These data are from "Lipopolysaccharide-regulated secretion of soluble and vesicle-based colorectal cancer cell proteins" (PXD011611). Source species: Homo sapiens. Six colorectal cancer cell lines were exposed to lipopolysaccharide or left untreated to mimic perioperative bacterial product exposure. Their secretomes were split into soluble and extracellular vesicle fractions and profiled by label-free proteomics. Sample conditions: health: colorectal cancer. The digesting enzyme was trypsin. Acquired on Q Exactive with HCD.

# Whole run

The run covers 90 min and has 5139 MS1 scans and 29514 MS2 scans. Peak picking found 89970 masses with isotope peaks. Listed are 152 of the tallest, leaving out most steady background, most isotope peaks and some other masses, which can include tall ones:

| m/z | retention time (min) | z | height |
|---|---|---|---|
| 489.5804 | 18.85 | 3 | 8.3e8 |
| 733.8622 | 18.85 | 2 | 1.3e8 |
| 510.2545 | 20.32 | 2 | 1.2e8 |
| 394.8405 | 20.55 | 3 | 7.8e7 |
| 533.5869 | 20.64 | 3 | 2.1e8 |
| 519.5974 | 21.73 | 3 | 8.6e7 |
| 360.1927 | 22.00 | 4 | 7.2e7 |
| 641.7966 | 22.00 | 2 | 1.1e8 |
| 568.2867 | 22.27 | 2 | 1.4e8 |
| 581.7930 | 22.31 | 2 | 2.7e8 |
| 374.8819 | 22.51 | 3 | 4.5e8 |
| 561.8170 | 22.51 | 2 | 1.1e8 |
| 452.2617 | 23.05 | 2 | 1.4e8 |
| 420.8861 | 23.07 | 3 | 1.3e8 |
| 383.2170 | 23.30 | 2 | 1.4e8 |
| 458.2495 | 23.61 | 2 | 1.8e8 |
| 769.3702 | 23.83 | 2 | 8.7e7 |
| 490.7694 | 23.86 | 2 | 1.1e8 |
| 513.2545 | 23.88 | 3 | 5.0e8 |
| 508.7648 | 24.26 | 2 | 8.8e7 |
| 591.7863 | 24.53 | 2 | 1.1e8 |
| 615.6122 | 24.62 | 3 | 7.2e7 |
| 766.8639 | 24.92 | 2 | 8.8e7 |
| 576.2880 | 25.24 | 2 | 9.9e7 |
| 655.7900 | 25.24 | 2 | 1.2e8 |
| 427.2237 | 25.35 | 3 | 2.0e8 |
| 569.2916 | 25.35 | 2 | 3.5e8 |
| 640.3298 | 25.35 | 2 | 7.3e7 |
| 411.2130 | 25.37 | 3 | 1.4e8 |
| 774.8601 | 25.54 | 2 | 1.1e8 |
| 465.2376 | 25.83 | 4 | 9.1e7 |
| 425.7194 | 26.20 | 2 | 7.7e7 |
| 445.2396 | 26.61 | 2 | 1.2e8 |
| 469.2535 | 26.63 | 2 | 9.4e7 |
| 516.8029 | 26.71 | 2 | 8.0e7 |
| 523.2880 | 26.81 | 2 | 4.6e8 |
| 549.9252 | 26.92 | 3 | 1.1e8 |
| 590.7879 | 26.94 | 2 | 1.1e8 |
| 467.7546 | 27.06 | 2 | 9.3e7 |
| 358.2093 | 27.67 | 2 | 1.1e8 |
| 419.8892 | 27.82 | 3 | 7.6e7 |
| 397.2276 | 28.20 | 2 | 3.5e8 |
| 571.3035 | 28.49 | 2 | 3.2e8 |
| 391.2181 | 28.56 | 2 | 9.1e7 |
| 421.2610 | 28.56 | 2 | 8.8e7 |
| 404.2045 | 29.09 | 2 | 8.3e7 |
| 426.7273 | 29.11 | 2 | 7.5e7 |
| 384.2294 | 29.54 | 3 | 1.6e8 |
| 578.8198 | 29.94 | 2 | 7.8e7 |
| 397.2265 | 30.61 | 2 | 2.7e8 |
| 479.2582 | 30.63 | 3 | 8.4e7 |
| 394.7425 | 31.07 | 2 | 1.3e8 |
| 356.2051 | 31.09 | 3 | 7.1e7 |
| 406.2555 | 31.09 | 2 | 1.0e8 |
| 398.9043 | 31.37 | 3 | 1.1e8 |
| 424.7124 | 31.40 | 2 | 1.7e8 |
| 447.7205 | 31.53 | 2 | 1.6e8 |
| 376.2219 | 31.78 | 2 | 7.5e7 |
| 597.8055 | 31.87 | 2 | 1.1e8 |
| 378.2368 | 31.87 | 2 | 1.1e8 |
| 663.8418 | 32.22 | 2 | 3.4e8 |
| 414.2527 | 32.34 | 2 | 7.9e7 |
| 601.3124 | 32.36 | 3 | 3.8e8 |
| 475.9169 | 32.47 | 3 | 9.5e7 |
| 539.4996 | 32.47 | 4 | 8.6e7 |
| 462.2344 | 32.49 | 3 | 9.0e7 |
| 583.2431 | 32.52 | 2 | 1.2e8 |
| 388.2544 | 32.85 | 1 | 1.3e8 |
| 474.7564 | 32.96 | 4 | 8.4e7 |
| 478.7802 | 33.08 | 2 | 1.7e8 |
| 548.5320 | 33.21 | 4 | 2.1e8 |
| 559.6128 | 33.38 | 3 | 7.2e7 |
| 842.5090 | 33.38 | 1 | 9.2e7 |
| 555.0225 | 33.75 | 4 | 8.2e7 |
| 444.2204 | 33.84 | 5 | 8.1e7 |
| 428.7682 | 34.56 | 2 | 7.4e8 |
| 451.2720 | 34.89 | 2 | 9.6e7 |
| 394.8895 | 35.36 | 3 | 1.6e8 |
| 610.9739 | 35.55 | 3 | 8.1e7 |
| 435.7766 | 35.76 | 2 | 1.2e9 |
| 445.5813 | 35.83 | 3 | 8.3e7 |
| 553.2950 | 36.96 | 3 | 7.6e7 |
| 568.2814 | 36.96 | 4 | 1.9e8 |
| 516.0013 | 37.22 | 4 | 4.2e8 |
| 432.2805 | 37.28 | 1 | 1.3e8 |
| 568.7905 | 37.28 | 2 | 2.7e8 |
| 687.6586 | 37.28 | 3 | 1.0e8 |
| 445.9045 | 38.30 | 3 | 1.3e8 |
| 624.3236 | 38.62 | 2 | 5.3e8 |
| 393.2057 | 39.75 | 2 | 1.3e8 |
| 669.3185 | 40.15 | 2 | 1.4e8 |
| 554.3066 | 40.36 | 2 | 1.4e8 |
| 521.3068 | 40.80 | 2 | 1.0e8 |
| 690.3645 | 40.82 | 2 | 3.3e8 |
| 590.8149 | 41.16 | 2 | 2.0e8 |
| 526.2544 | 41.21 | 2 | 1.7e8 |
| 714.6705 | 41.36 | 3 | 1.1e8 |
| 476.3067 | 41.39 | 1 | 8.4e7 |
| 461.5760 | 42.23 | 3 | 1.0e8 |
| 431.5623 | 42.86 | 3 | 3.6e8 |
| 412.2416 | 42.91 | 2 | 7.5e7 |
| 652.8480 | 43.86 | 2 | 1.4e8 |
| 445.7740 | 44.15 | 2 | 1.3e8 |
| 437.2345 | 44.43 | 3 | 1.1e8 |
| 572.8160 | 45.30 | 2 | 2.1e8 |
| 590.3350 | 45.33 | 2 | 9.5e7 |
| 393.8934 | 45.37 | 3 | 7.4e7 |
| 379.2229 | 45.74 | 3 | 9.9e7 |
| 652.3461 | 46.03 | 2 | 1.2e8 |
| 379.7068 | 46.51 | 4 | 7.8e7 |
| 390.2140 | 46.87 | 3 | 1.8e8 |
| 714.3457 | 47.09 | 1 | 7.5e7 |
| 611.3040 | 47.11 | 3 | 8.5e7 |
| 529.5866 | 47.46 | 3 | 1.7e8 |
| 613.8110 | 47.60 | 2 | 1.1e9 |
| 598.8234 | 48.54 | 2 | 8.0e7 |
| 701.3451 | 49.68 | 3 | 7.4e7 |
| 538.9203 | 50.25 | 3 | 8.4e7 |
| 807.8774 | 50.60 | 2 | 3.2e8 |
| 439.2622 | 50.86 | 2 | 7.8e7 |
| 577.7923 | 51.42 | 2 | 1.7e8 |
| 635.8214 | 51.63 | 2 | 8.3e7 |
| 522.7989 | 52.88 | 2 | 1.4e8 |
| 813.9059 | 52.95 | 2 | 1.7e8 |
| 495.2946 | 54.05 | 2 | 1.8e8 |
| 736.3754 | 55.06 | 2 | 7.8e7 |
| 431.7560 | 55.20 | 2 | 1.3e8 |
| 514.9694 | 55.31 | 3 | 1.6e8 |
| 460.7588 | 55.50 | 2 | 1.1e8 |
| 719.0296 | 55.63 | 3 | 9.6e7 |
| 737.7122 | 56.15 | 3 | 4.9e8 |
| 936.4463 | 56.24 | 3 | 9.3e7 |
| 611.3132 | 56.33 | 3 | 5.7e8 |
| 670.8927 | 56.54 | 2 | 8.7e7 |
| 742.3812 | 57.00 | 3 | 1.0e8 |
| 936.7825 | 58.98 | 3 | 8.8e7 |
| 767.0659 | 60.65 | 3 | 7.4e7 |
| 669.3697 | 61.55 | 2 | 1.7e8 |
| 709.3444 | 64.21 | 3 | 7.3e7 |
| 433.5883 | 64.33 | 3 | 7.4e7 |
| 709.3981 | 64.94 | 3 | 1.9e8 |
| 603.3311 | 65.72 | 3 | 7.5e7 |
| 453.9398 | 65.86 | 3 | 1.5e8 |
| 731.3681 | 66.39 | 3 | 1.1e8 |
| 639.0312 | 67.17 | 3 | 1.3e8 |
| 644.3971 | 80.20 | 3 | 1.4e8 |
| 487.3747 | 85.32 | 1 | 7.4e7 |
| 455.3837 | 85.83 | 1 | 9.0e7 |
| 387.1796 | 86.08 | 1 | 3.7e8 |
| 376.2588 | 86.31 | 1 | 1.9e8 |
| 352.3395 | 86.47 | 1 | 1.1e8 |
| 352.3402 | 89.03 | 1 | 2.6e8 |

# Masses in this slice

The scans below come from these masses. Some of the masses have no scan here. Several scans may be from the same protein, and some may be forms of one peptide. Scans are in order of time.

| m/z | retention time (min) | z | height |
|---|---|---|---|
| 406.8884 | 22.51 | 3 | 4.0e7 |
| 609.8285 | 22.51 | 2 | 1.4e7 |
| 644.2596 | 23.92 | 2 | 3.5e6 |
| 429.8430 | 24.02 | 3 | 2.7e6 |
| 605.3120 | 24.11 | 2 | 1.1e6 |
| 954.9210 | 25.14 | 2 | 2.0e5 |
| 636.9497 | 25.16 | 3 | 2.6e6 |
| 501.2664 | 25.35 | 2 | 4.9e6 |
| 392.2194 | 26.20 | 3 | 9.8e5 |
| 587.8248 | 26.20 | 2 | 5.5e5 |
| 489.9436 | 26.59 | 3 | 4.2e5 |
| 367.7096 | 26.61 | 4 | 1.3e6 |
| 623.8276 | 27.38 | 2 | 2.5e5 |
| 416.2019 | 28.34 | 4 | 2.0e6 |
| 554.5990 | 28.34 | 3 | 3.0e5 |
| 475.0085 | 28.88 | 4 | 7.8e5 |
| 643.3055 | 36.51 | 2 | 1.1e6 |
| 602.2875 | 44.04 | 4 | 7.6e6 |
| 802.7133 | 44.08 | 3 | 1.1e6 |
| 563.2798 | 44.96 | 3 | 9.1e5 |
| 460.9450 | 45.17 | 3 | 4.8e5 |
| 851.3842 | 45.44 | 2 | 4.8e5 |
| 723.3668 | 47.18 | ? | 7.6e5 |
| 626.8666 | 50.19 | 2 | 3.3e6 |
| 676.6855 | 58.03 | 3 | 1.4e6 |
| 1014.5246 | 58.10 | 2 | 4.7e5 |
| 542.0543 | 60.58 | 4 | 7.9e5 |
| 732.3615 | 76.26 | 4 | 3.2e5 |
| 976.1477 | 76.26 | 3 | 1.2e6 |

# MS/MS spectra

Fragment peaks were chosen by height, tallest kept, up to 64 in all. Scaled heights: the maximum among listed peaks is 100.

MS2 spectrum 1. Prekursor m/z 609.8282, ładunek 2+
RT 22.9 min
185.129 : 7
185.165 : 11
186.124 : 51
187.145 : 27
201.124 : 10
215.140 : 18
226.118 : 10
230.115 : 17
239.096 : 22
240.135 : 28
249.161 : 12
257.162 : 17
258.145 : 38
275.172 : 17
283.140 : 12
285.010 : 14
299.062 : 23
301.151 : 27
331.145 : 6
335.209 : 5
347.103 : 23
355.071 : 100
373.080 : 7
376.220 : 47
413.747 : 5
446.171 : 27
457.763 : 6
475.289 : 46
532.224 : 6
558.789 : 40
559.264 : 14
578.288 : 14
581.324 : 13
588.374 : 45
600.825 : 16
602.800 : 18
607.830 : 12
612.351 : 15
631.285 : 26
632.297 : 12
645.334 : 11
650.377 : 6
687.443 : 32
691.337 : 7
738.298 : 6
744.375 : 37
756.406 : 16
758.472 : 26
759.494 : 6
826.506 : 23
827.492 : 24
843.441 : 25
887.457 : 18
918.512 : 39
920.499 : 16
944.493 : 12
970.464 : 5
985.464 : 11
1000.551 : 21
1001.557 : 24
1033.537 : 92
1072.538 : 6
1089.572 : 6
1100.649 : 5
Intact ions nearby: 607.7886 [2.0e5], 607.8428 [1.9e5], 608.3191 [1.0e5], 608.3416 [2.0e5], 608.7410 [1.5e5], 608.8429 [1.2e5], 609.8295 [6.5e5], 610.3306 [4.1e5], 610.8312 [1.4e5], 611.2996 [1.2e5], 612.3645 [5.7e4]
Interpretation: GKDC(+57.02)AVIVTQK, probability 99%
From: Proteasome subunit alpha type-6 (PSMA6, P60900)
Identified fragments: 275.172 is y(2), 376.220 is y(3), 475.289 is y(4), 588.374 is y(5), 687.443 is y(6), 758.472 is y(7), 918.512 is y(8), 1033.537 is y(9), 581.324 is y(10)²⁺, 186.124 is b(2), 301.151 is b(3), 532.224 is b(5), 631.285 is b(6), 744.375 is b(7), 843.441 is b(8), 944.493 is b(9), 1072.538 is b(10), 257.162 is y(2)-H2O, 258.145 is y(2)-NH3, 283.140 is b(3)-H2O, 600.825 is parent-H2O²⁺, 201.124 is int. VT, 230.115 is int. TQ, 331.145 is int. C(+57.02)AV, 347.103 is int. DC(+57.02)A, 446.171 is int. DC(+57.02)AV

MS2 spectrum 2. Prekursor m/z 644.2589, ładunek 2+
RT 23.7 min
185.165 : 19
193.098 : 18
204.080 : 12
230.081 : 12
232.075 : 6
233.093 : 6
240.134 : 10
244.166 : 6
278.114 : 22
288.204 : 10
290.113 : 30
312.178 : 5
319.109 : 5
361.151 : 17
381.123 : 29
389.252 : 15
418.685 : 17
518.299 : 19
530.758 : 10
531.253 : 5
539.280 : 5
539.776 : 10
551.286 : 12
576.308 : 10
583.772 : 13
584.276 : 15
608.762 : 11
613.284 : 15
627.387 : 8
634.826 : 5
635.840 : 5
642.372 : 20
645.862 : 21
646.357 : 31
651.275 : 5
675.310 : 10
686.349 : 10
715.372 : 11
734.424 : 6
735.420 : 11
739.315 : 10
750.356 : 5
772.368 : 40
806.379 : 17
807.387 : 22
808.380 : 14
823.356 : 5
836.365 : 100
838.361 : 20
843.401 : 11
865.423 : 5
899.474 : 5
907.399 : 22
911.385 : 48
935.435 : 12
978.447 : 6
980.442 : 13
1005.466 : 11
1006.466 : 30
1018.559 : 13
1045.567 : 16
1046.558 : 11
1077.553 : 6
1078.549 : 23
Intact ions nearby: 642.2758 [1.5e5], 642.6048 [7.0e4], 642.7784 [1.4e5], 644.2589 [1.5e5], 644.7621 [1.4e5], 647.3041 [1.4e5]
Interpretation: GYC(+57.02)APGM(+15.99)EC(+57.02)VK, probability 90%
From: Insulin-like growth factor-binding protein 7 (IGFBP7, Q16270)
Identified fragments: 739.315 is y(6), 836.365 is y(7), 418.685 is y(7)²⁺, 907.399 is y(8), 381.123 is b(3), 675.310 is y(6)-CH4SO, 361.151 is y(6)-H2O²⁺, 772.368 is y(7)-CH4SO, 843.401 is y(8)-CH4SO, 193.098 is a(2)

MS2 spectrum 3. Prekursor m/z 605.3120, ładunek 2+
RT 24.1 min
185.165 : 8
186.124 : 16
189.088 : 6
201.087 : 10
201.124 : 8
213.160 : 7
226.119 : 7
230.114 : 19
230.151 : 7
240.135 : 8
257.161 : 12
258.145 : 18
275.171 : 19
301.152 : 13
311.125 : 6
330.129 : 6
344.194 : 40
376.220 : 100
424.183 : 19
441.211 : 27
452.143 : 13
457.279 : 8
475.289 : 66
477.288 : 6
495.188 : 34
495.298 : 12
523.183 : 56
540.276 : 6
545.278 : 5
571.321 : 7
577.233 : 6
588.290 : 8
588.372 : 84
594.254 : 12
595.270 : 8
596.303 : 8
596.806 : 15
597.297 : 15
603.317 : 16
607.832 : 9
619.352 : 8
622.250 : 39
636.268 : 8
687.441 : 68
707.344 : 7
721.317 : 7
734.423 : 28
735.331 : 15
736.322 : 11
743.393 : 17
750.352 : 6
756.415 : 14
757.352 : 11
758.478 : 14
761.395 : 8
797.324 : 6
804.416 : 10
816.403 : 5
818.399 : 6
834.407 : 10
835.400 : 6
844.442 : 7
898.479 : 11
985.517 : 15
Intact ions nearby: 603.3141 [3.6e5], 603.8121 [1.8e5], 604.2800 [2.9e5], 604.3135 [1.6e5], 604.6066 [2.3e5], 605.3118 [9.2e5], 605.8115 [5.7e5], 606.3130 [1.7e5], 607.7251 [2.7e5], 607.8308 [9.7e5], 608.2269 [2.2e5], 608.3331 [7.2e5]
Compared with scan 1, the neutral mass is about 9.03 Da lighter. Shared peaks include scan 1's b(2), b(3), y(2), y(3), y(4), y(5), y(6) and y(7). Moved by the same mass: that scan's b(5) to 523.183, b(6) to 622.250, b(7) to 735.331, b(8) to 834.407.
Interpretation: GKDC(+47.98)AVIVTQK, probability 90%
From: Proteasome subunit alpha type-6 (PSMA6, P60900)
Identified fragments: 275.171 is y(2), 376.220 is y(3), 475.289 is y(4), 588.372 is y(5), 687.441 is y(6), 758.478 is y(7), 186.124 is b(2), 301.152 is b(3), 452.143 is b(4), 523.183 is b(5), 622.250 is b(6), 735.331 is b(7), 834.407 is b(8), 257.161 is y(2)-H2O, 258.145 is y(2)-NH3, 457.279 is y(4)-H2O, 495.188 is a(5), 594.254 is a(6), 707.344 is a(7), 596.303 is parent-H2O²⁺, 185.165 is int. VI-CO, 201.124 is int. VT, 213.160 is int. VI, 230.114 is int. TQ

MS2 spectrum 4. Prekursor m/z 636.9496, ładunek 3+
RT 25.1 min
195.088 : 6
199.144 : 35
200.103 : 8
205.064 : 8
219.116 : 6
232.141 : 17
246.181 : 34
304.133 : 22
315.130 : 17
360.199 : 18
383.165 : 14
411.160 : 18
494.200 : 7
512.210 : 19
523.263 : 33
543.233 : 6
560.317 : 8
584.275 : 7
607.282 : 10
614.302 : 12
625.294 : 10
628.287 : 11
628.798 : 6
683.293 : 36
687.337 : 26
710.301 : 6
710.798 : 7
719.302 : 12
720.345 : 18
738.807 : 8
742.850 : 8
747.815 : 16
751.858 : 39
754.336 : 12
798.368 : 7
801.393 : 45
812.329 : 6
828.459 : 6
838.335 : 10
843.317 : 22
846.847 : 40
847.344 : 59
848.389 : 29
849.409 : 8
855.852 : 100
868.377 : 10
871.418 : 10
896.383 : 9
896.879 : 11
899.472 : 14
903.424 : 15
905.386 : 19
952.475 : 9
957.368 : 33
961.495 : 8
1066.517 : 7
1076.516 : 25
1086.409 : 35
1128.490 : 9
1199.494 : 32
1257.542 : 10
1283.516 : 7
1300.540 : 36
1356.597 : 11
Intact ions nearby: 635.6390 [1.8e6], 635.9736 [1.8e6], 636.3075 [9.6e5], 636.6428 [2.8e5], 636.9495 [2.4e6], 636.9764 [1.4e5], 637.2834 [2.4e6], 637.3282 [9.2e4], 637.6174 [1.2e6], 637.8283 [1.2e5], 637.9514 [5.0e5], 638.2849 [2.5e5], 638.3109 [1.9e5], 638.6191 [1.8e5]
Interpretation: VVSEGHTLENC(+57.02)C(+57.02)YQGR, probability 99%
From: Disintegrin and metalloproteinase domain-containing protein 15 (ADAM15, Q13444)
Identified fragments: 232.141 is y(2), 360.199 is y(3), 523.263 is y(4), 683.293 is y(5), 843.317 is y(6), 957.368 is y(7), 1086.409 is y(8), 1199.494 is y(9), 1300.540 is y(10), 719.302 is y(11)²⁺, 747.815 is y(12)²⁺, 812.329 is y(13)²⁺, 855.852 is y(14)²⁺, 905.386 is y(15)²⁺, 199.144 is b(2), 952.475 is b(9), 1066.517 is b(10), 1283.516 is y(10)-NH3, 710.301 is y(11)-H2O²⁺, 710.798 is y(11)-NH3²⁺, 738.807 is y(12)-H2O²⁺, 846.847 is y(14)-H2O²⁺, 847.344 is y(14)-NH3²⁺, 896.383 is y(15)-H2O²⁺, 896.879 is y(15)-NH3²⁺, 195.088 is int. GH, 411.160 is int. SEGH

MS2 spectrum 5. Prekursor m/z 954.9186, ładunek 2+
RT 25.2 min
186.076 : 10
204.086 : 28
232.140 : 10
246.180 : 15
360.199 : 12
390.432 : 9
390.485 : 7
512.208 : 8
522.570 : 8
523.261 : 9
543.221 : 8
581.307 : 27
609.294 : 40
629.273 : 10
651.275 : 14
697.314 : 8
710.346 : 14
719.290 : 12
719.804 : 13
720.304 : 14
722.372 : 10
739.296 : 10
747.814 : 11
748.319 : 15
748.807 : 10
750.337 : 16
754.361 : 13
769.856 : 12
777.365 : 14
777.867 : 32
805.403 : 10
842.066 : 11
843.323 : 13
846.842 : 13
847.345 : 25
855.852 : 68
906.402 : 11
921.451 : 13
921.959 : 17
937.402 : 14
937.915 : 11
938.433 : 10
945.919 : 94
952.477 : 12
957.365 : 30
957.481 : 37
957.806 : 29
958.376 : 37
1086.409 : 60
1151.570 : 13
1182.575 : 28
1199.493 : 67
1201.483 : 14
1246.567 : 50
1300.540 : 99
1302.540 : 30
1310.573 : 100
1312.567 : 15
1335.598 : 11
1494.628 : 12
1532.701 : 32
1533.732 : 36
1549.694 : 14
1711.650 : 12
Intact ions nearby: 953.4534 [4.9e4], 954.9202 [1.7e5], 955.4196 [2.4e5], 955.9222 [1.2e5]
The same neutral mass as scan 4, in a different charge state and at about the same time. The peaks in common include scan 4's y(4), y(6), y(7), y(8), y(9), y(10), y(12)²⁺ and y(14)²⁺.
Interpretation: VVSEGHTLENC(+57.02)C(+57.02)YQGR, probability 99%
From: Disintegrin and metalloproteinase domain-containing protein 15 (ADAM15, Q13444)
Identified fragments: 232.140 is y(2), 360.199 is y(3), 523.261 is y(4), 843.323 is y(6), 957.365 is y(7), 1086.409 is y(8), 1199.493 is y(9), 1300.540 is y(10), 1494.628 is y(12), 747.814 is y(12)²⁺, 855.852 is y(14)²⁺, 609.294 is b(6), 710.346 is b(7), 952.477 is b(9), 739.296 is y(12)-NH3²⁺, 846.842 is y(14)-H2O²⁺, 847.345 is y(14)-NH3²⁺, 581.307 is a(6), 945.919 is parent-H2O²⁺, 748.319 is y(12)²⁺ isotope

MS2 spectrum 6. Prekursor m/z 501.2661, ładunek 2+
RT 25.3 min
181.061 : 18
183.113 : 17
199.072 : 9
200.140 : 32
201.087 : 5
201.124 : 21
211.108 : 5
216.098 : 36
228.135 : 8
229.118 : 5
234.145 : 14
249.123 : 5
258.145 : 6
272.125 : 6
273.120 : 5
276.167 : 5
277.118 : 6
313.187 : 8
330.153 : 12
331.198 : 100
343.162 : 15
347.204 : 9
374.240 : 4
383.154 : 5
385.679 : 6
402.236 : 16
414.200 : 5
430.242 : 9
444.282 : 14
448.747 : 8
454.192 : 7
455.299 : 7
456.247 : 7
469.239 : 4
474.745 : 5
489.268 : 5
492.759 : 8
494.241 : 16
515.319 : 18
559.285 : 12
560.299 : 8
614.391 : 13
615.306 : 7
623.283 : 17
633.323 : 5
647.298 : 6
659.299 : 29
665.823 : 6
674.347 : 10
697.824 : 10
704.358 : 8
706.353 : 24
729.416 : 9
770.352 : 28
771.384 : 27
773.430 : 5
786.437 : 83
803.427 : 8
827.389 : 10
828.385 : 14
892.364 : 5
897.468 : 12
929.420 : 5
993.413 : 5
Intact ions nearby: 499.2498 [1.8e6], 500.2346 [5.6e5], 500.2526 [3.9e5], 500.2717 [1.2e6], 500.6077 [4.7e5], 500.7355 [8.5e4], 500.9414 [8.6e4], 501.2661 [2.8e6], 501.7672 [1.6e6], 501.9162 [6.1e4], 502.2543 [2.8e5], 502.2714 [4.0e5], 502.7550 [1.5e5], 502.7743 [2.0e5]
Interpretation: SQGDVALPSK, probability 99%
From: von Willebrand factor A domain-containing protein 2 (VWA2, Q5GFL6)
Identified fragments: 234.145 is y(2), 331.198 is y(3), 444.282 is y(4), 515.319 is y(5), 614.391 is y(6), 729.416 is y(7), 786.437 is y(8), 216.098 is b(2), 273.120 is b(3), 313.187 is y(3)-H2O, 897.468 is y(9)-NH3, 448.747 is y(9)-H2O²⁺, 199.072 is b(2)-NH3, 492.759 is parent-NH3²⁺, 272.125 is int. GDV, 343.162 is int. GDVA
Looks chimeric with: EVFEM(+15.99)ATR/2 at m/z 499.73, with 229.118 is b(2), 276.167 is y(2), 347.204 is y(3), 494.241 is y(4), 623.283 is y(5), 770.352 is y(6)

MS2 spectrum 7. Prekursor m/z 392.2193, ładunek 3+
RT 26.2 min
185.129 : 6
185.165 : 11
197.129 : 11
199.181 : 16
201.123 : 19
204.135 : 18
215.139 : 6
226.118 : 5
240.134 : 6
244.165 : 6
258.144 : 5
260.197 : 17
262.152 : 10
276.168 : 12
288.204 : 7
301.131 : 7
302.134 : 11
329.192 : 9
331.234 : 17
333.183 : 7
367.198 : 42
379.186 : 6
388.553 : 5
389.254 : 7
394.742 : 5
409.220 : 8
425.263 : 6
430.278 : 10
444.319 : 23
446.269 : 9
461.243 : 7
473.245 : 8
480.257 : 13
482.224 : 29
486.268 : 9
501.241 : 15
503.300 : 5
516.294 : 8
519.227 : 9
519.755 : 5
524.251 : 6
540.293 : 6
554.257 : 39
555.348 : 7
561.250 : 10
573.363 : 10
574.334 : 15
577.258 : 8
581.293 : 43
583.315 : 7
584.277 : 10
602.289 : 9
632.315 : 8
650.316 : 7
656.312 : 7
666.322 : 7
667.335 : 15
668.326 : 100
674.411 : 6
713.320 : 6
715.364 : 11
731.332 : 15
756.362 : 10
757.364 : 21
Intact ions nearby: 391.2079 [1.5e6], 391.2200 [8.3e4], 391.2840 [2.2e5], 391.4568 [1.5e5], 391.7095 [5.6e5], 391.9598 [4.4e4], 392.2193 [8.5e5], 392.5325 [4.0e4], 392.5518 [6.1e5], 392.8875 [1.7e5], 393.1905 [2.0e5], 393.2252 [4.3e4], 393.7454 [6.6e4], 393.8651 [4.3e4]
Interpretation: GGRTETELALK, probability 99%
From: von Willebrand factor A domain-containing protein 2 (VWA2, Q5GFL6)
Identified fragments: 260.197 is y(2), 331.234 is y(3), 444.319 is y(4), 573.363 is y(5), 674.411 is y(6), 501.241 is b(5), 602.289 is b(6), 731.332 is b(7), 555.348 is y(5)-H2O, 329.192 is y(6)-NH3²⁺, 584.277 is b(6)-H2O, 713.320 is b(7)-H2O, 473.245 is a(5)

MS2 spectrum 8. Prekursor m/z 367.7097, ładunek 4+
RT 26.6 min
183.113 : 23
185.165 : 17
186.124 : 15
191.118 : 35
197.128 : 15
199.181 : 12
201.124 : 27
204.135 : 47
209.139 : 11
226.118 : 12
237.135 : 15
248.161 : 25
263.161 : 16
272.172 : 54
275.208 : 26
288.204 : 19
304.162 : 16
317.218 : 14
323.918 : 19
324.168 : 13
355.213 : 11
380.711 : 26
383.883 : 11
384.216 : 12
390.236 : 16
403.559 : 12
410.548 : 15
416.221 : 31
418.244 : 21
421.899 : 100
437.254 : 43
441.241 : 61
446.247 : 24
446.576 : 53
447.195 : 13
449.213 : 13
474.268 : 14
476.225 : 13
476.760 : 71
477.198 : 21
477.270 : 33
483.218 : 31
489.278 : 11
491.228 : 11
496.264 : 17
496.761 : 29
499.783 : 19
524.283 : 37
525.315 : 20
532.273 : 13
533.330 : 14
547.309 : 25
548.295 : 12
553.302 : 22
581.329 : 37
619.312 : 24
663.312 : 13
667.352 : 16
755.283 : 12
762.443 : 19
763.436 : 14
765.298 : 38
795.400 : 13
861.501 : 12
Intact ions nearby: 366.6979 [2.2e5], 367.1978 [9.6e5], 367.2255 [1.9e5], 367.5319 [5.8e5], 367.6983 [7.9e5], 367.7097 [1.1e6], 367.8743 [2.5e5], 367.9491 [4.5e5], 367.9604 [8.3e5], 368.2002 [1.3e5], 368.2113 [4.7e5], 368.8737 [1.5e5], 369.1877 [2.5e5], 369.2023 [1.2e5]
Interpretation: LQEVHVSKETIGK, probability 99%
From: von Willebrand factor A domain-containing protein 2 (VWA2, Q5GFL6)
Identified fragments: 204.135 is y(2), 317.218 is y(3), 547.309 is y(5), 762.443 is y(7), 861.501 is y(8), 499.783 is y(9)²⁺, 304.162 is b(5)²⁺, 441.241 is b(12)³⁺, 186.124 is y(2)-H2O, 201.124 is y(4)-NH3²⁺

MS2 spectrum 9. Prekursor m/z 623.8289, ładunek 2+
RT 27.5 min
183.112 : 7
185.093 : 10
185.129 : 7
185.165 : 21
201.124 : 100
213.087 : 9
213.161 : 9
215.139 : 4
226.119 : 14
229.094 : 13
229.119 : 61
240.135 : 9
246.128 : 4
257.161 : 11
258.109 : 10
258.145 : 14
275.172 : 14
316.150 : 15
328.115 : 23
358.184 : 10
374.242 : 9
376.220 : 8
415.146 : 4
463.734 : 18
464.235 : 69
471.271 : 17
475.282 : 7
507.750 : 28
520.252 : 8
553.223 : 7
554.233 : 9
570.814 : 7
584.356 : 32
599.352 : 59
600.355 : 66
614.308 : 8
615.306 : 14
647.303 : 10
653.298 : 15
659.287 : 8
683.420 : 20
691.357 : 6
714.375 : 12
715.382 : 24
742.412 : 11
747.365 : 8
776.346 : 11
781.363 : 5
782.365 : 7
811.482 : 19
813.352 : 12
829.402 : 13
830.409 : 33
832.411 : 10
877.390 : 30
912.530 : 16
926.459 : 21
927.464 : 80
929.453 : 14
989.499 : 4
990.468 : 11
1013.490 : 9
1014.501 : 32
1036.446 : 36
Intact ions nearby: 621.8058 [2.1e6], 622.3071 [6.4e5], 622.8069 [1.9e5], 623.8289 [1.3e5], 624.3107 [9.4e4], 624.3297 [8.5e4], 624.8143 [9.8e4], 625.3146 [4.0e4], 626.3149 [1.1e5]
Interpretation: (+27.99)-GKDC(+57.02)AVIVTQK, probability 20%; else GK(+27.99)DC(+57.02)AVIVTQK, probability 5%
From: Proteasome subunit alpha type-6 (PSMA6, P60900), if the peptide is right
Identified fragments (top candidate): 275.172 is y(2), 376.220 is y(3), 475.282 is y(4), 659.287 is b(6), 257.161 is y(2)-H2O, 258.145 is y(2)-NH3, 615.306 is parent-NH3²⁺

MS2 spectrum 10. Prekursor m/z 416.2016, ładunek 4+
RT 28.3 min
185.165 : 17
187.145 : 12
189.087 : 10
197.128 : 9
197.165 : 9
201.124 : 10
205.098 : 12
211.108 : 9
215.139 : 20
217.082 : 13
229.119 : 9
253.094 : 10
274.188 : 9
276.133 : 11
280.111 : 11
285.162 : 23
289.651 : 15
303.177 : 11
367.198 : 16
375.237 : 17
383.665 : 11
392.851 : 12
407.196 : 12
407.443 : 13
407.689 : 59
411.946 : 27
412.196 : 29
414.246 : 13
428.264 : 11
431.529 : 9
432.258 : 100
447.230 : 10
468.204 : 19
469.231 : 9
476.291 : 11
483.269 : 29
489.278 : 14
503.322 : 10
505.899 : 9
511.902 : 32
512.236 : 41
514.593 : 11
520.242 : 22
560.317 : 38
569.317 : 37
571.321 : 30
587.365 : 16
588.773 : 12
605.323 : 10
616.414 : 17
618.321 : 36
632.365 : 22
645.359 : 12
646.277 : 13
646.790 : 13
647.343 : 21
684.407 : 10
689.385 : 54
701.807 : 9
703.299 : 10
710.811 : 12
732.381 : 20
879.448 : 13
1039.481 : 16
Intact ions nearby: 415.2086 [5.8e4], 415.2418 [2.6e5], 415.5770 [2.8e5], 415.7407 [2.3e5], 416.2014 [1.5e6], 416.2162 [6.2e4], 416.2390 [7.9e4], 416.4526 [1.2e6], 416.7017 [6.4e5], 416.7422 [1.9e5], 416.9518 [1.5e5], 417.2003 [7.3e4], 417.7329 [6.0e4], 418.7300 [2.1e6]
Interpretation: KLEDHC(+57.02)FYHGTVR, probability 99%
From: Disintegrin and metalloproteinase domain-containing protein 19 (ADAM19, Q9H013)
Identified fragments: 274.188 is y(2), 375.237 is y(3), 432.258 is y(4), 569.317 is y(5), 285.162 is y(5)²⁺, 732.381 is y(6), 879.448 is y(7), 1039.481 is y(8), 520.242 is y(8)²⁺, 588.773 is y(9)²⁺, 392.851 is y(9)³⁺, 710.811 is y(11)²⁺, 511.902 is y(12)³⁺, 414.246 is y(4)-H2O, 701.807 is y(11)-H2O²⁺, 469.231 is b(4)-NH3, 383.665 is b(6)-NH3²⁺, 411.946 is parent-NH3⁴⁺, 412.196 is parent-NH3⁴⁺ isotope, 512.236 is y(12)³⁺ isotope

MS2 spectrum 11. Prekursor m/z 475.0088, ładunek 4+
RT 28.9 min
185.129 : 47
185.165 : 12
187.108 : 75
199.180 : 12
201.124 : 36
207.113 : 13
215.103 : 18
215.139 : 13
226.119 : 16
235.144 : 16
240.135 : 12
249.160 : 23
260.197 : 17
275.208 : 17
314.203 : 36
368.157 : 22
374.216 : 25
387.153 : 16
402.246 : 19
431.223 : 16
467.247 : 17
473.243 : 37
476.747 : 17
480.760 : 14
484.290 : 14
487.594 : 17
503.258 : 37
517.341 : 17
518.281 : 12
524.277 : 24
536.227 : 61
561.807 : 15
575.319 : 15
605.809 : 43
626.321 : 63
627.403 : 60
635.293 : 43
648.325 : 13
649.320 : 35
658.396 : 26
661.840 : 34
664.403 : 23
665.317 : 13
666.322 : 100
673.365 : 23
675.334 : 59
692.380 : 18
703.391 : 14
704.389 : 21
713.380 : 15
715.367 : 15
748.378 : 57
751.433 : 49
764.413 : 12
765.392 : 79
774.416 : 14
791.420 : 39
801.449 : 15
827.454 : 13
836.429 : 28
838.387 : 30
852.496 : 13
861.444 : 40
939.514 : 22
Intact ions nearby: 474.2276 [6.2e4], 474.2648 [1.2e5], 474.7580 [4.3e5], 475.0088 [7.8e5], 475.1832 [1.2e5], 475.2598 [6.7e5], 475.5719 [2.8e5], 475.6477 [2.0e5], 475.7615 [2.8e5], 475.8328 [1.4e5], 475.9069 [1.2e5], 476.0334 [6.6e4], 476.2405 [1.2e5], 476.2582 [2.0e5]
Interpretation: ATAAGVKQTESTSFLEKK at M+1, probability 90%
From: Proteasome subunit alpha type-6 (PSMA6, P60900)
Identified fragments: 275.208 is y(2), 517.341 is y(4), 664.403 is y(5), 751.433 is y(6), 852.496 is y(7), 939.514 is y(8), 713.380 is y(12)²⁺, 791.420 is y(14)²⁺, 575.319 is y(16)³⁺, 704.389 is y(12)-H2O²⁺, 226.119 is b(3)-H2O

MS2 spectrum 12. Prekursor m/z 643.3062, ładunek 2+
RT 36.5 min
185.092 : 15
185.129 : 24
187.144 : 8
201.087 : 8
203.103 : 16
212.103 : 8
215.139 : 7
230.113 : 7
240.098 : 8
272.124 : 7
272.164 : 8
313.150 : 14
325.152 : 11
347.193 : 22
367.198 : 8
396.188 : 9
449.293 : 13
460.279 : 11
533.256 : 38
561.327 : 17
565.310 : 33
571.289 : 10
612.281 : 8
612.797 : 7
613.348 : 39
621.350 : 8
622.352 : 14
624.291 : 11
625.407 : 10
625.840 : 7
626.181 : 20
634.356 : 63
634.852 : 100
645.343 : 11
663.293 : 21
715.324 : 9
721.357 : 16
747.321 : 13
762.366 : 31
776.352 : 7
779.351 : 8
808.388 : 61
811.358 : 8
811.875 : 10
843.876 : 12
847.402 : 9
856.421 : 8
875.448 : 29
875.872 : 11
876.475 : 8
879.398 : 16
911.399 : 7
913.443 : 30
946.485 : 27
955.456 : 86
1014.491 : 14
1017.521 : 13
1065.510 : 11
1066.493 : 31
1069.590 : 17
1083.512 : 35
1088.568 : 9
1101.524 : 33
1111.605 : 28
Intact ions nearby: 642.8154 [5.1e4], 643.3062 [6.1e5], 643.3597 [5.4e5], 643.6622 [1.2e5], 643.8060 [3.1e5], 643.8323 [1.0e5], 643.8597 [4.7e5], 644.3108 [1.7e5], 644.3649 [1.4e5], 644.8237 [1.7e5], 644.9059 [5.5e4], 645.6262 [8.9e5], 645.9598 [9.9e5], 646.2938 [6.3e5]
Interpretation: TTQFSC(+57.02)TLGE(+14.02)K, probability 90%
From: Fatty acid-binding protein 5 (FABP5, Q01469)
Identified fragments: 347.193 is y(3), 460.279 is y(4), 561.327 is y(5), 721.357 is y(6), 808.388 is y(7), 955.456 is y(8), 1083.512 is y(9), 203.103 is b(2), 272.164 is y(2)-H2O, 396.188 is y(7)-NH3²⁺, 1065.510 is y(9)-H2O, 1066.493 is y(9)-NH3, 533.256 is y(9)-H2O²⁺, 185.092 is b(2)-H2O, 313.150 is b(3)-H2O

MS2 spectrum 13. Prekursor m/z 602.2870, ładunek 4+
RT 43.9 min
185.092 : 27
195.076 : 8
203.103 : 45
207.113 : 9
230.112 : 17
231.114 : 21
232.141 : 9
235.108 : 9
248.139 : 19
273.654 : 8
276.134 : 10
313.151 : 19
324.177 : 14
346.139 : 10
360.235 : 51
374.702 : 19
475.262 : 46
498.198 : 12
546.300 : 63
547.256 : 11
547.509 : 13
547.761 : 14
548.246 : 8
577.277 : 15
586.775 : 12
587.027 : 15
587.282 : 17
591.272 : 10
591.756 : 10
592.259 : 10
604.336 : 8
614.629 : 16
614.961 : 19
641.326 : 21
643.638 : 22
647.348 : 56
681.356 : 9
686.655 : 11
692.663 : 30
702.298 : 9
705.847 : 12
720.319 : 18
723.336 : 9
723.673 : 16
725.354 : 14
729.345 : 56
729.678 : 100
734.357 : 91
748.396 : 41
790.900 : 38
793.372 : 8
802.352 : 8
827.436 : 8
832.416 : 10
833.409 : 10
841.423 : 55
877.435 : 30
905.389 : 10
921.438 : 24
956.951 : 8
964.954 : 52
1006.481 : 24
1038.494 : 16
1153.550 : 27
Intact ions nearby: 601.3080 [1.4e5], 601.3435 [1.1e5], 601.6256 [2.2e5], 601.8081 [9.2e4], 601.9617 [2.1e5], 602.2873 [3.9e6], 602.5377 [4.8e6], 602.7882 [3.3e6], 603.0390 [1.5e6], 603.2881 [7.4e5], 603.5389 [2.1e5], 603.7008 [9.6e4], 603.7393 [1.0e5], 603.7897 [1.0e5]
Interpretation: TTQFSC(+57.02)TLGEKFEETTADGRK, probability 99%
From: Fatty acid-binding protein 5 (FABP5, Q01469)
Identified fragments: 360.235 is y(3), 475.262 is y(4), 546.300 is y(5), 273.654 is y(5)²⁺, 647.348 is y(6), 324.177 is y(6)²⁺, 748.396 is y(7), 374.702 is y(7)²⁺, 877.435 is y(8), 1006.481 is y(9), 1153.550 is y(10), 577.277 is y(10)²⁺, 641.326 is y(11)²⁺, 705.847 is y(12)²⁺, 734.357 is y(13)²⁺, 790.900 is y(14)²⁺, 841.423 is y(15)²⁺, 921.438 is y(16)²⁺, 614.629 is y(16)³⁺, 964.954 is y(17)²⁺, 643.638 is y(17)³⁺, 1038.494 is y(18)²⁺, 692.663 is y(18)³⁺, 203.103 is b(2), 725.354 is y(13)-H2O²⁺, 832.416 is y(15)-H2O²⁺, 185.092 is b(2)-H2O, 313.151 is b(3)-H2O, 547.256 is b(5)-H2O, 207.113 is int. FS-CO, 230.112 is int. TQ, 235.108 is int. FS, 248.139 is int. QF-CO, 276.134 is int. QF, 614.961 is y(16)³⁺ isotope

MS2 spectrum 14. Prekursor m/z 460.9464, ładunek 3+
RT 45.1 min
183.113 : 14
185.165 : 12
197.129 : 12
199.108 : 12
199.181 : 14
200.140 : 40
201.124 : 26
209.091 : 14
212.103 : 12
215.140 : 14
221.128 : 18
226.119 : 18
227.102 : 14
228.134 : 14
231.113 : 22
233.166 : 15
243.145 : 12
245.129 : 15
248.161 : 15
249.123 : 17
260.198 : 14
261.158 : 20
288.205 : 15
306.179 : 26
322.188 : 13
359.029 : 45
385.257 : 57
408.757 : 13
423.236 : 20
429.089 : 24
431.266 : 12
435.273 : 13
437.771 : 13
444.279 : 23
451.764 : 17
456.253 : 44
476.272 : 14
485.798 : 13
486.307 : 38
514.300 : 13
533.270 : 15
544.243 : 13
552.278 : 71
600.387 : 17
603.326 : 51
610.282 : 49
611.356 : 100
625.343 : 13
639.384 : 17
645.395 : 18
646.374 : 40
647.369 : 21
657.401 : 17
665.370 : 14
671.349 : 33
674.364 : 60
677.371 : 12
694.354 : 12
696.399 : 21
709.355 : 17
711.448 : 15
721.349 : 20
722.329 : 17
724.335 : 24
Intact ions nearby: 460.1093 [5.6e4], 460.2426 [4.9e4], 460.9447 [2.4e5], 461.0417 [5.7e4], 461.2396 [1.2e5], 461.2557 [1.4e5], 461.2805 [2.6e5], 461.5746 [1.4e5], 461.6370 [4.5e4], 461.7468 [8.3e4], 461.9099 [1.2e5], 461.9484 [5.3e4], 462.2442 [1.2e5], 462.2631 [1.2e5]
Interpretation: KVLQTSLPEPLR, probability 90%
From: Disintegrin and metalloproteinase domain-containing protein 15 (ADAM15, Q13444)
Identified fragments: 288.205 is y(2), 385.257 is y(3), 514.300 is y(4), 611.356 is y(5), 306.179 is y(5)²⁺, 657.401 is b(6), 639.384 is b(6)-H2O
Looks chimeric with: RALDFAVGEYNK/3 at m/z 461.57, with 261.158 is y(2), 603.326 is b(5), 610.282 is y(5), 674.364 is b(6), 709.355 is y(6)

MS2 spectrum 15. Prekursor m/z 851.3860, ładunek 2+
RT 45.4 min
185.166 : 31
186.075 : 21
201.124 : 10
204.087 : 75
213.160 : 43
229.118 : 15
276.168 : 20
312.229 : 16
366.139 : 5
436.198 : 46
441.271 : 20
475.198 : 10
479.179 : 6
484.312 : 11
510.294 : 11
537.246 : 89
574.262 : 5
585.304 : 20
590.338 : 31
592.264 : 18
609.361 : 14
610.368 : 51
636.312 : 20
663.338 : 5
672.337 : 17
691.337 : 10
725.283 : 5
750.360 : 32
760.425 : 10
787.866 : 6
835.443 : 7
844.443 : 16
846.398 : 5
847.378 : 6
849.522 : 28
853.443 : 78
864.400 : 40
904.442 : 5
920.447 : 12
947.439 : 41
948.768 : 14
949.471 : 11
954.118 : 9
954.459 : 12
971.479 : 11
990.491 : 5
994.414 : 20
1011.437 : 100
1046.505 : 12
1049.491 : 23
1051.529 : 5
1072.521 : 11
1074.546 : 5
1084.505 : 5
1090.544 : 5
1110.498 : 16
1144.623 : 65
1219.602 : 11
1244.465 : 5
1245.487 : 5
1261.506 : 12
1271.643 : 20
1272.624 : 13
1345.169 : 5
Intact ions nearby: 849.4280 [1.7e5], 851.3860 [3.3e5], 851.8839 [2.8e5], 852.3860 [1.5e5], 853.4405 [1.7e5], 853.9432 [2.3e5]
Interpretation: LVVEC(+47.98)VM(+15.99)NNVTC(+57.02)TR, probability 90%
From: Fatty acid-binding protein 5 (FABP5, Q01469)
Identified fragments: 276.168 is y(2), 436.198 is y(3), 537.246 is y(4), 636.312 is y(5), 750.360 is y(6), 864.400 is y(7), 1011.437 is y(8), 1110.498 is y(9), 1261.506 is y(10), 213.160 is b(2), 312.229 is b(3), 441.271 is b(4), 592.264 is b(5), 691.337 is b(6), 846.398 is y(7)-H2O, 847.378 is y(7)-NH3, 947.439 is y(8)-CH4SO, 994.414 is y(8)-NH3, 1046.505 is y(9)-CH4SO, 1244.465 is y(10)-NH3, 574.262 is b(5)-H2O, 185.166 is a(2), 663.338 is a(6), 201.124 is int. VT, 229.118 is int. VE, 475.198 is int. VM(+15.99)NN, 479.179 is int. VVEC(+47.98)

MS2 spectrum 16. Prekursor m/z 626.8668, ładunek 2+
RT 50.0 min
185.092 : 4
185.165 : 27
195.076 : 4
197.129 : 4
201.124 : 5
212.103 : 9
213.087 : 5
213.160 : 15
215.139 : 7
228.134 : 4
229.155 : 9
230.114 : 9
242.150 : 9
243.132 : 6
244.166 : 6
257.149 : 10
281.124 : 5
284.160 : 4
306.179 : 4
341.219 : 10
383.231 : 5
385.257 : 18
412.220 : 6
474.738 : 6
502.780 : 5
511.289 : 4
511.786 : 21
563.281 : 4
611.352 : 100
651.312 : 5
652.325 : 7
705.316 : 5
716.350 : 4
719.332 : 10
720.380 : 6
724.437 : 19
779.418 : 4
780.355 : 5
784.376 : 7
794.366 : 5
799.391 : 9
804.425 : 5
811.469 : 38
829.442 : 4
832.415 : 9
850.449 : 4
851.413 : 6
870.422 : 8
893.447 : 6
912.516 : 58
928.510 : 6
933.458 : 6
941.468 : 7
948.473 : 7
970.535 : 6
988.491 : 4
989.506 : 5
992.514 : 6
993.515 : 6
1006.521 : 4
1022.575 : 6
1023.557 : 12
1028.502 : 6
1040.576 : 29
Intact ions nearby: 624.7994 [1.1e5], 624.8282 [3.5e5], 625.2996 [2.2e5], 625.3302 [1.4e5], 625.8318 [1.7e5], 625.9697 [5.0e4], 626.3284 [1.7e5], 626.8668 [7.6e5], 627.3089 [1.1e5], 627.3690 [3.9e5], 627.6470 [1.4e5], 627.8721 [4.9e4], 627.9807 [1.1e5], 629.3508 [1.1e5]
Compared with scan 14, the neutral mass is about 128.10 Da lighter. The peaks in common include scan 14's y(3), y(5) and y(5)²⁺.
Interpretation: VLQTSLPEPLR, probability 99%
From: Disintegrin and metalloproteinase domain-containing protein 15 (ADAM15, Q13444)
Identified fragments: 385.257 is y(3), 611.352 is y(5), 306.179 is y(5)²⁺, 724.437 is y(6), 811.469 is y(7), 912.516 is y(8), 1040.576 is y(9), 213.160 is b(2), 341.219 is b(3), 1023.557 is y(9)-NH3, 511.786 is y(9)-H2O²⁺, 511.289 is b(5)-H2O, 185.165 is a(2), 201.124 is int. SL, 212.103 is int. QT-H2O, 230.114 is int. QT, 242.150 is int. LQ

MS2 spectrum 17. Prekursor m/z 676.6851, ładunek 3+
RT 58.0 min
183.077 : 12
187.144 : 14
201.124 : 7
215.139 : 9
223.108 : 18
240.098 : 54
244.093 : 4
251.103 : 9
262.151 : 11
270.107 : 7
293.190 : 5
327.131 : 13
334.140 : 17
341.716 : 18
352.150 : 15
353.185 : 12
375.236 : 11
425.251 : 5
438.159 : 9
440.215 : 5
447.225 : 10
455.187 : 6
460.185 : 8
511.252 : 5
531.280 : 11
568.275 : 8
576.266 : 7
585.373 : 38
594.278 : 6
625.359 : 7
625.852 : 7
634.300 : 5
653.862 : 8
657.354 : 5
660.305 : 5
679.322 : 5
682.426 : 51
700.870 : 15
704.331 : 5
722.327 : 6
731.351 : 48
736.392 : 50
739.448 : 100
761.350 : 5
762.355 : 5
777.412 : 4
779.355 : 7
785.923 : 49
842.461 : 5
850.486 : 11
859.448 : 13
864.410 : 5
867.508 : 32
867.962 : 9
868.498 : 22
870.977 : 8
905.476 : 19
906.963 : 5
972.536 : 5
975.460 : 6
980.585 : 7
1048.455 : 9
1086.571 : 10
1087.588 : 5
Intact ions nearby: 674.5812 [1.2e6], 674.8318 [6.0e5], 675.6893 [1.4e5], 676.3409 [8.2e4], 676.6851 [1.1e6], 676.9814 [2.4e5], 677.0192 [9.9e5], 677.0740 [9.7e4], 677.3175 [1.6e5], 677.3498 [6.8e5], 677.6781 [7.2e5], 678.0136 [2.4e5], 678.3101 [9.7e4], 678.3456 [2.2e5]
Interpretation: SYTLEQGPGDLQGPPIISR, probability 99%
From: Disintegrin and metalloproteinase domain-containing protein 15 (ADAM15, Q13444)
Identified fragments: 262.151 is y(2), 375.236 is y(3), 585.373 is y(5), 293.190 is y(5)²⁺, 682.426 is y(6), 341.716 is y(6)²⁺, 739.448 is y(7), 867.508 is y(8), 980.585 is y(9), 653.862 is y(13)²⁺, 251.103 is b(2), 352.150 is b(3), 594.278 is b(5), 779.355 is b(7), 1048.455 is b(10), 850.486 is y(8)-NH3, 425.251 is y(8)-H2O²⁺, 334.140 is b(3)-H2O, 447.225 is b(4)-H2O, 576.266 is b(5)-H2O, 704.331 is b(6)-H2O, 761.350 is b(7)-H2O, 223.108 is a(2), 187.144 is int. TL-CO, 201.124 is int. IS, 215.139 is int. TL, 270.107 is int. PGD, 327.131 is int. GPGD, 511.252 is int. PGDLQ, 568.275 is int. PGDLQG

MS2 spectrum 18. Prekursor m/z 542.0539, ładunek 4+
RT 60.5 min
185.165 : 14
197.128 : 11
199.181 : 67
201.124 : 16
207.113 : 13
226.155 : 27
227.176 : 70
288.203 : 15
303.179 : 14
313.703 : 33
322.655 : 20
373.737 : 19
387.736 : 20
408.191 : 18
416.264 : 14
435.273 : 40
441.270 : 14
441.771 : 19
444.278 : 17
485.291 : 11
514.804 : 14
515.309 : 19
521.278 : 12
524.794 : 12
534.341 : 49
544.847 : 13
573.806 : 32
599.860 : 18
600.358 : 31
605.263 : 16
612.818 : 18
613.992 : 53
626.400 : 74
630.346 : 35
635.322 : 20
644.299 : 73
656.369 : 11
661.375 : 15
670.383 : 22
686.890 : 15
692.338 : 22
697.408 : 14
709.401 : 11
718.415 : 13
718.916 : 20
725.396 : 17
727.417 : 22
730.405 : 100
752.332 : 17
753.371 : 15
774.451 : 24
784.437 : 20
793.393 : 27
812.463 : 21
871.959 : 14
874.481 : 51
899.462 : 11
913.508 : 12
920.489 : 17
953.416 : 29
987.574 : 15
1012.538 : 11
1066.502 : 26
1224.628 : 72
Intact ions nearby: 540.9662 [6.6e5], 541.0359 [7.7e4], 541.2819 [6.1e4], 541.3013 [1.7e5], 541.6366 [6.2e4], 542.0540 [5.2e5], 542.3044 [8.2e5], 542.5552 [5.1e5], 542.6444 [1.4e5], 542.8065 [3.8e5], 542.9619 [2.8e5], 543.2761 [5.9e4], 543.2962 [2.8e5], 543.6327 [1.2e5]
Interpretation: LLVPGKIQHILC(+57.02)TGNLC(+57.02)TK, probability 99%
From: Vacuolar protein sorting-associated protein 29 (VPS29, Q9UBQ0)
Identified fragments: 408.191 is y(3), 521.278 is y(4), 635.322 is y(5), 692.338 is y(6), 793.393 is y(7), 953.416 is y(8), 1066.502 is y(9), 871.959 is y(15)²⁺, 920.489 is y(16)²⁺, 613.992 is y(16)³⁺, 227.176 is b(2), 485.291 is b(9)-NH3²⁺, 199.181 is a(2), 661.375 is int. PGKIQH
Looks chimeric with: AVPKPDLDSYVFLR/3 at m/z 540.63, with 288.203 is y(2), 435.273 is y(3), 534.341 is y(4), 697.408 is y(5), 784.437 is y(6), 899.462 is y(7), 1224.628 is y(10)

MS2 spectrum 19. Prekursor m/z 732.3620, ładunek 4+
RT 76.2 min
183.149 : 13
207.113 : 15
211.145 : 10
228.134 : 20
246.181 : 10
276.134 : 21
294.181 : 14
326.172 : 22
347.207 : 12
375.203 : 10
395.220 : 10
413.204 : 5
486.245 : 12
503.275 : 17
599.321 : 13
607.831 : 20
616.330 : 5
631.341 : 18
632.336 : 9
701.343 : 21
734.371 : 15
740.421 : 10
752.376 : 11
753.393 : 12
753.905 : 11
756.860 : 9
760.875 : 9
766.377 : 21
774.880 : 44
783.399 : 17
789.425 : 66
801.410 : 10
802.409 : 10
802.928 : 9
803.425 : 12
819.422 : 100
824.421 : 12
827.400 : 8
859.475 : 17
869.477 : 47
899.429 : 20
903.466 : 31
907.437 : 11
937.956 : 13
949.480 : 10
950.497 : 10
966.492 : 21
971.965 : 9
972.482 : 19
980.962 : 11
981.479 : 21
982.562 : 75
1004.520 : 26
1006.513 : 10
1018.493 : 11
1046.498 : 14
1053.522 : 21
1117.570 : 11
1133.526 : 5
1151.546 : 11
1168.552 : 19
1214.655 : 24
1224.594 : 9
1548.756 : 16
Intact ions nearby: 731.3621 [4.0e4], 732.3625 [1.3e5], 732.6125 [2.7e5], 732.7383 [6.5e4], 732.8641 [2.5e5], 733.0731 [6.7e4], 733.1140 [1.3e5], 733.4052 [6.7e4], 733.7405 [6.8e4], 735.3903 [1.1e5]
Interpretation: VGAFQFSSTPHLEFPLDSFSTQQEVK, probability 90%
From: von Willebrand factor A domain-containing protein 2 (VWA2, Q5GFL6)
Identified fragments: 246.181 is y(2), 631.341 is y(5), 819.422 is y(7), 966.492 is y(8), 1053.522 is y(9), 1168.552 is y(10), 228.134 is b(3), 375.203 is b(4), 701.343 is b(13)²⁺, 1548.756 is b(14), 774.880 is b(14)²⁺, 801.410 is y(7)-H2O, 907.437 is b(9)-H2O, 971.965 is b(18)-H2O²⁺, 347.207 is a(4), 276.134 is int. GAF, 326.172 is int. PLD, 413.204 is int. PLDS

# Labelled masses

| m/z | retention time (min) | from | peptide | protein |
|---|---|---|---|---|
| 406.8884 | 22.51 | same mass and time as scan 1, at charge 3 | GKDC(+57.02)AVIVTQK | PSMA6 |
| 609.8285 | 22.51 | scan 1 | GKDC(+57.02)AVIVTQK | PSMA6 |
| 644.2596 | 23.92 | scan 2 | GYC(+57.02)APGM(+15.99)EC(+57.02)VK | IGFBP7 |
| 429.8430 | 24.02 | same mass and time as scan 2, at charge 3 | GYC(+57.02)APGM(+15.99)EC(+57.02)VK | IGFBP7 |
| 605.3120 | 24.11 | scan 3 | GKDC(+47.98)AVIVTQK | PSMA6 |
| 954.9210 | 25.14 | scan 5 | VVSEGHTLENC(+57.02)C(+57.02)YQGR | ADAM15 |
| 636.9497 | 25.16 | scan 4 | VVSEGHTLENC(+57.02)C(+57.02)YQGR | ADAM15 |
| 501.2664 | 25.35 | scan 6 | SQGDVALPSK | VWA2 |
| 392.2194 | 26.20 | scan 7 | GGRTETELALK | VWA2 |
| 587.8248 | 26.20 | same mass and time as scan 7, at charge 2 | GGRTETELALK | VWA2 |
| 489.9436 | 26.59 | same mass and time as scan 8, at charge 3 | LQEVHVSKETIGK | VWA2 |
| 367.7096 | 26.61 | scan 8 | LQEVHVSKETIGK | VWA2 |
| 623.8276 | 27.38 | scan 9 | (+27.99)-GKDC(+57.02)AVIVTQK (only a guess) | PSMA6, if the peptide is right |
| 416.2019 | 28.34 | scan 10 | KLEDHC(+57.02)FYHGTVR | ADAM19 |
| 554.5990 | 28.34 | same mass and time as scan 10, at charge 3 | KLEDHC(+57.02)FYHGTVR | ADAM19 |
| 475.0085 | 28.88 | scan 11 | ATAAGVKQTESTSFLEKK at M+1 | PSMA6 |
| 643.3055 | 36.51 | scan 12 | TTQFSC(+57.02)TLGE(+14.02)K | FABP5 |
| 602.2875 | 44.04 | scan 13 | TTQFSC(+57.02)TLGEKFEETTADGRK | FABP5 |
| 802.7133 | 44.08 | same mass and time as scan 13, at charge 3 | TTQFSC(+57.02)TLGEKFEETTADGRK | FABP5 |
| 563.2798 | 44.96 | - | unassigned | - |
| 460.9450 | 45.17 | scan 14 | KVLQTSLPEPLR | ADAM15 |
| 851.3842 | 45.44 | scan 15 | LVVEC(+47.98)VM(+15.99)NNVTC(+57.02)TR | FABP5 |
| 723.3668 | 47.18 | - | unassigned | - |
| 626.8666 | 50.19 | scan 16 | VLQTSLPEPLR | ADAM15 |
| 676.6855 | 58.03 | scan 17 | SYTLEQGPGDLQGPPIISR | ADAM15 |
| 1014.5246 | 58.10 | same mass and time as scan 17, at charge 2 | SYTLEQGPGDLQGPPIISR | ADAM15 |
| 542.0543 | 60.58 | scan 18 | LLVPGKIQHILC(+57.02)TGNLC(+57.02)TK | VPS29 |
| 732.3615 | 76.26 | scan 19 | VGAFQFSSTPHLEFPLDSFSTQQEVK | VWA2 |
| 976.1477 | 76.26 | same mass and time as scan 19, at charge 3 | VGAFQFSSTPHLEFPLDSFSTQQEVK | VWA2 |

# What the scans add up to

- Scans 1, 3 and 11: 2 peptides of Proteasome subunit alpha type-6 (PSMA6, P60900). These scans cover residues 44-54 and 165-182 of its 246 residues. Scan 9 may belong here too.
- Scans 4, 5, 14, 16 and 17: 4 peptides of Disintegrin and metalloproteinase domain-containing protein 15 (ADAM15, Q13444). These scans cover residues 59-70, 107-122 and 150-168 of its 863 residues.
- Scans 6, 7, 8 and 19: 4 peptides of von Willebrand factor A domain-containing protein 2 (VWA2, Q5GFL6). These scans cover residues 24-36, 90-115, 125-135 and 162-171 of its 755 residues.
- Scans 12, 13 and 15: 3 peptides of Fatty acid-binding protein 5 (FABP5, Q01469). These scans cover residues 62-82 and 116-129 of its 135 residues.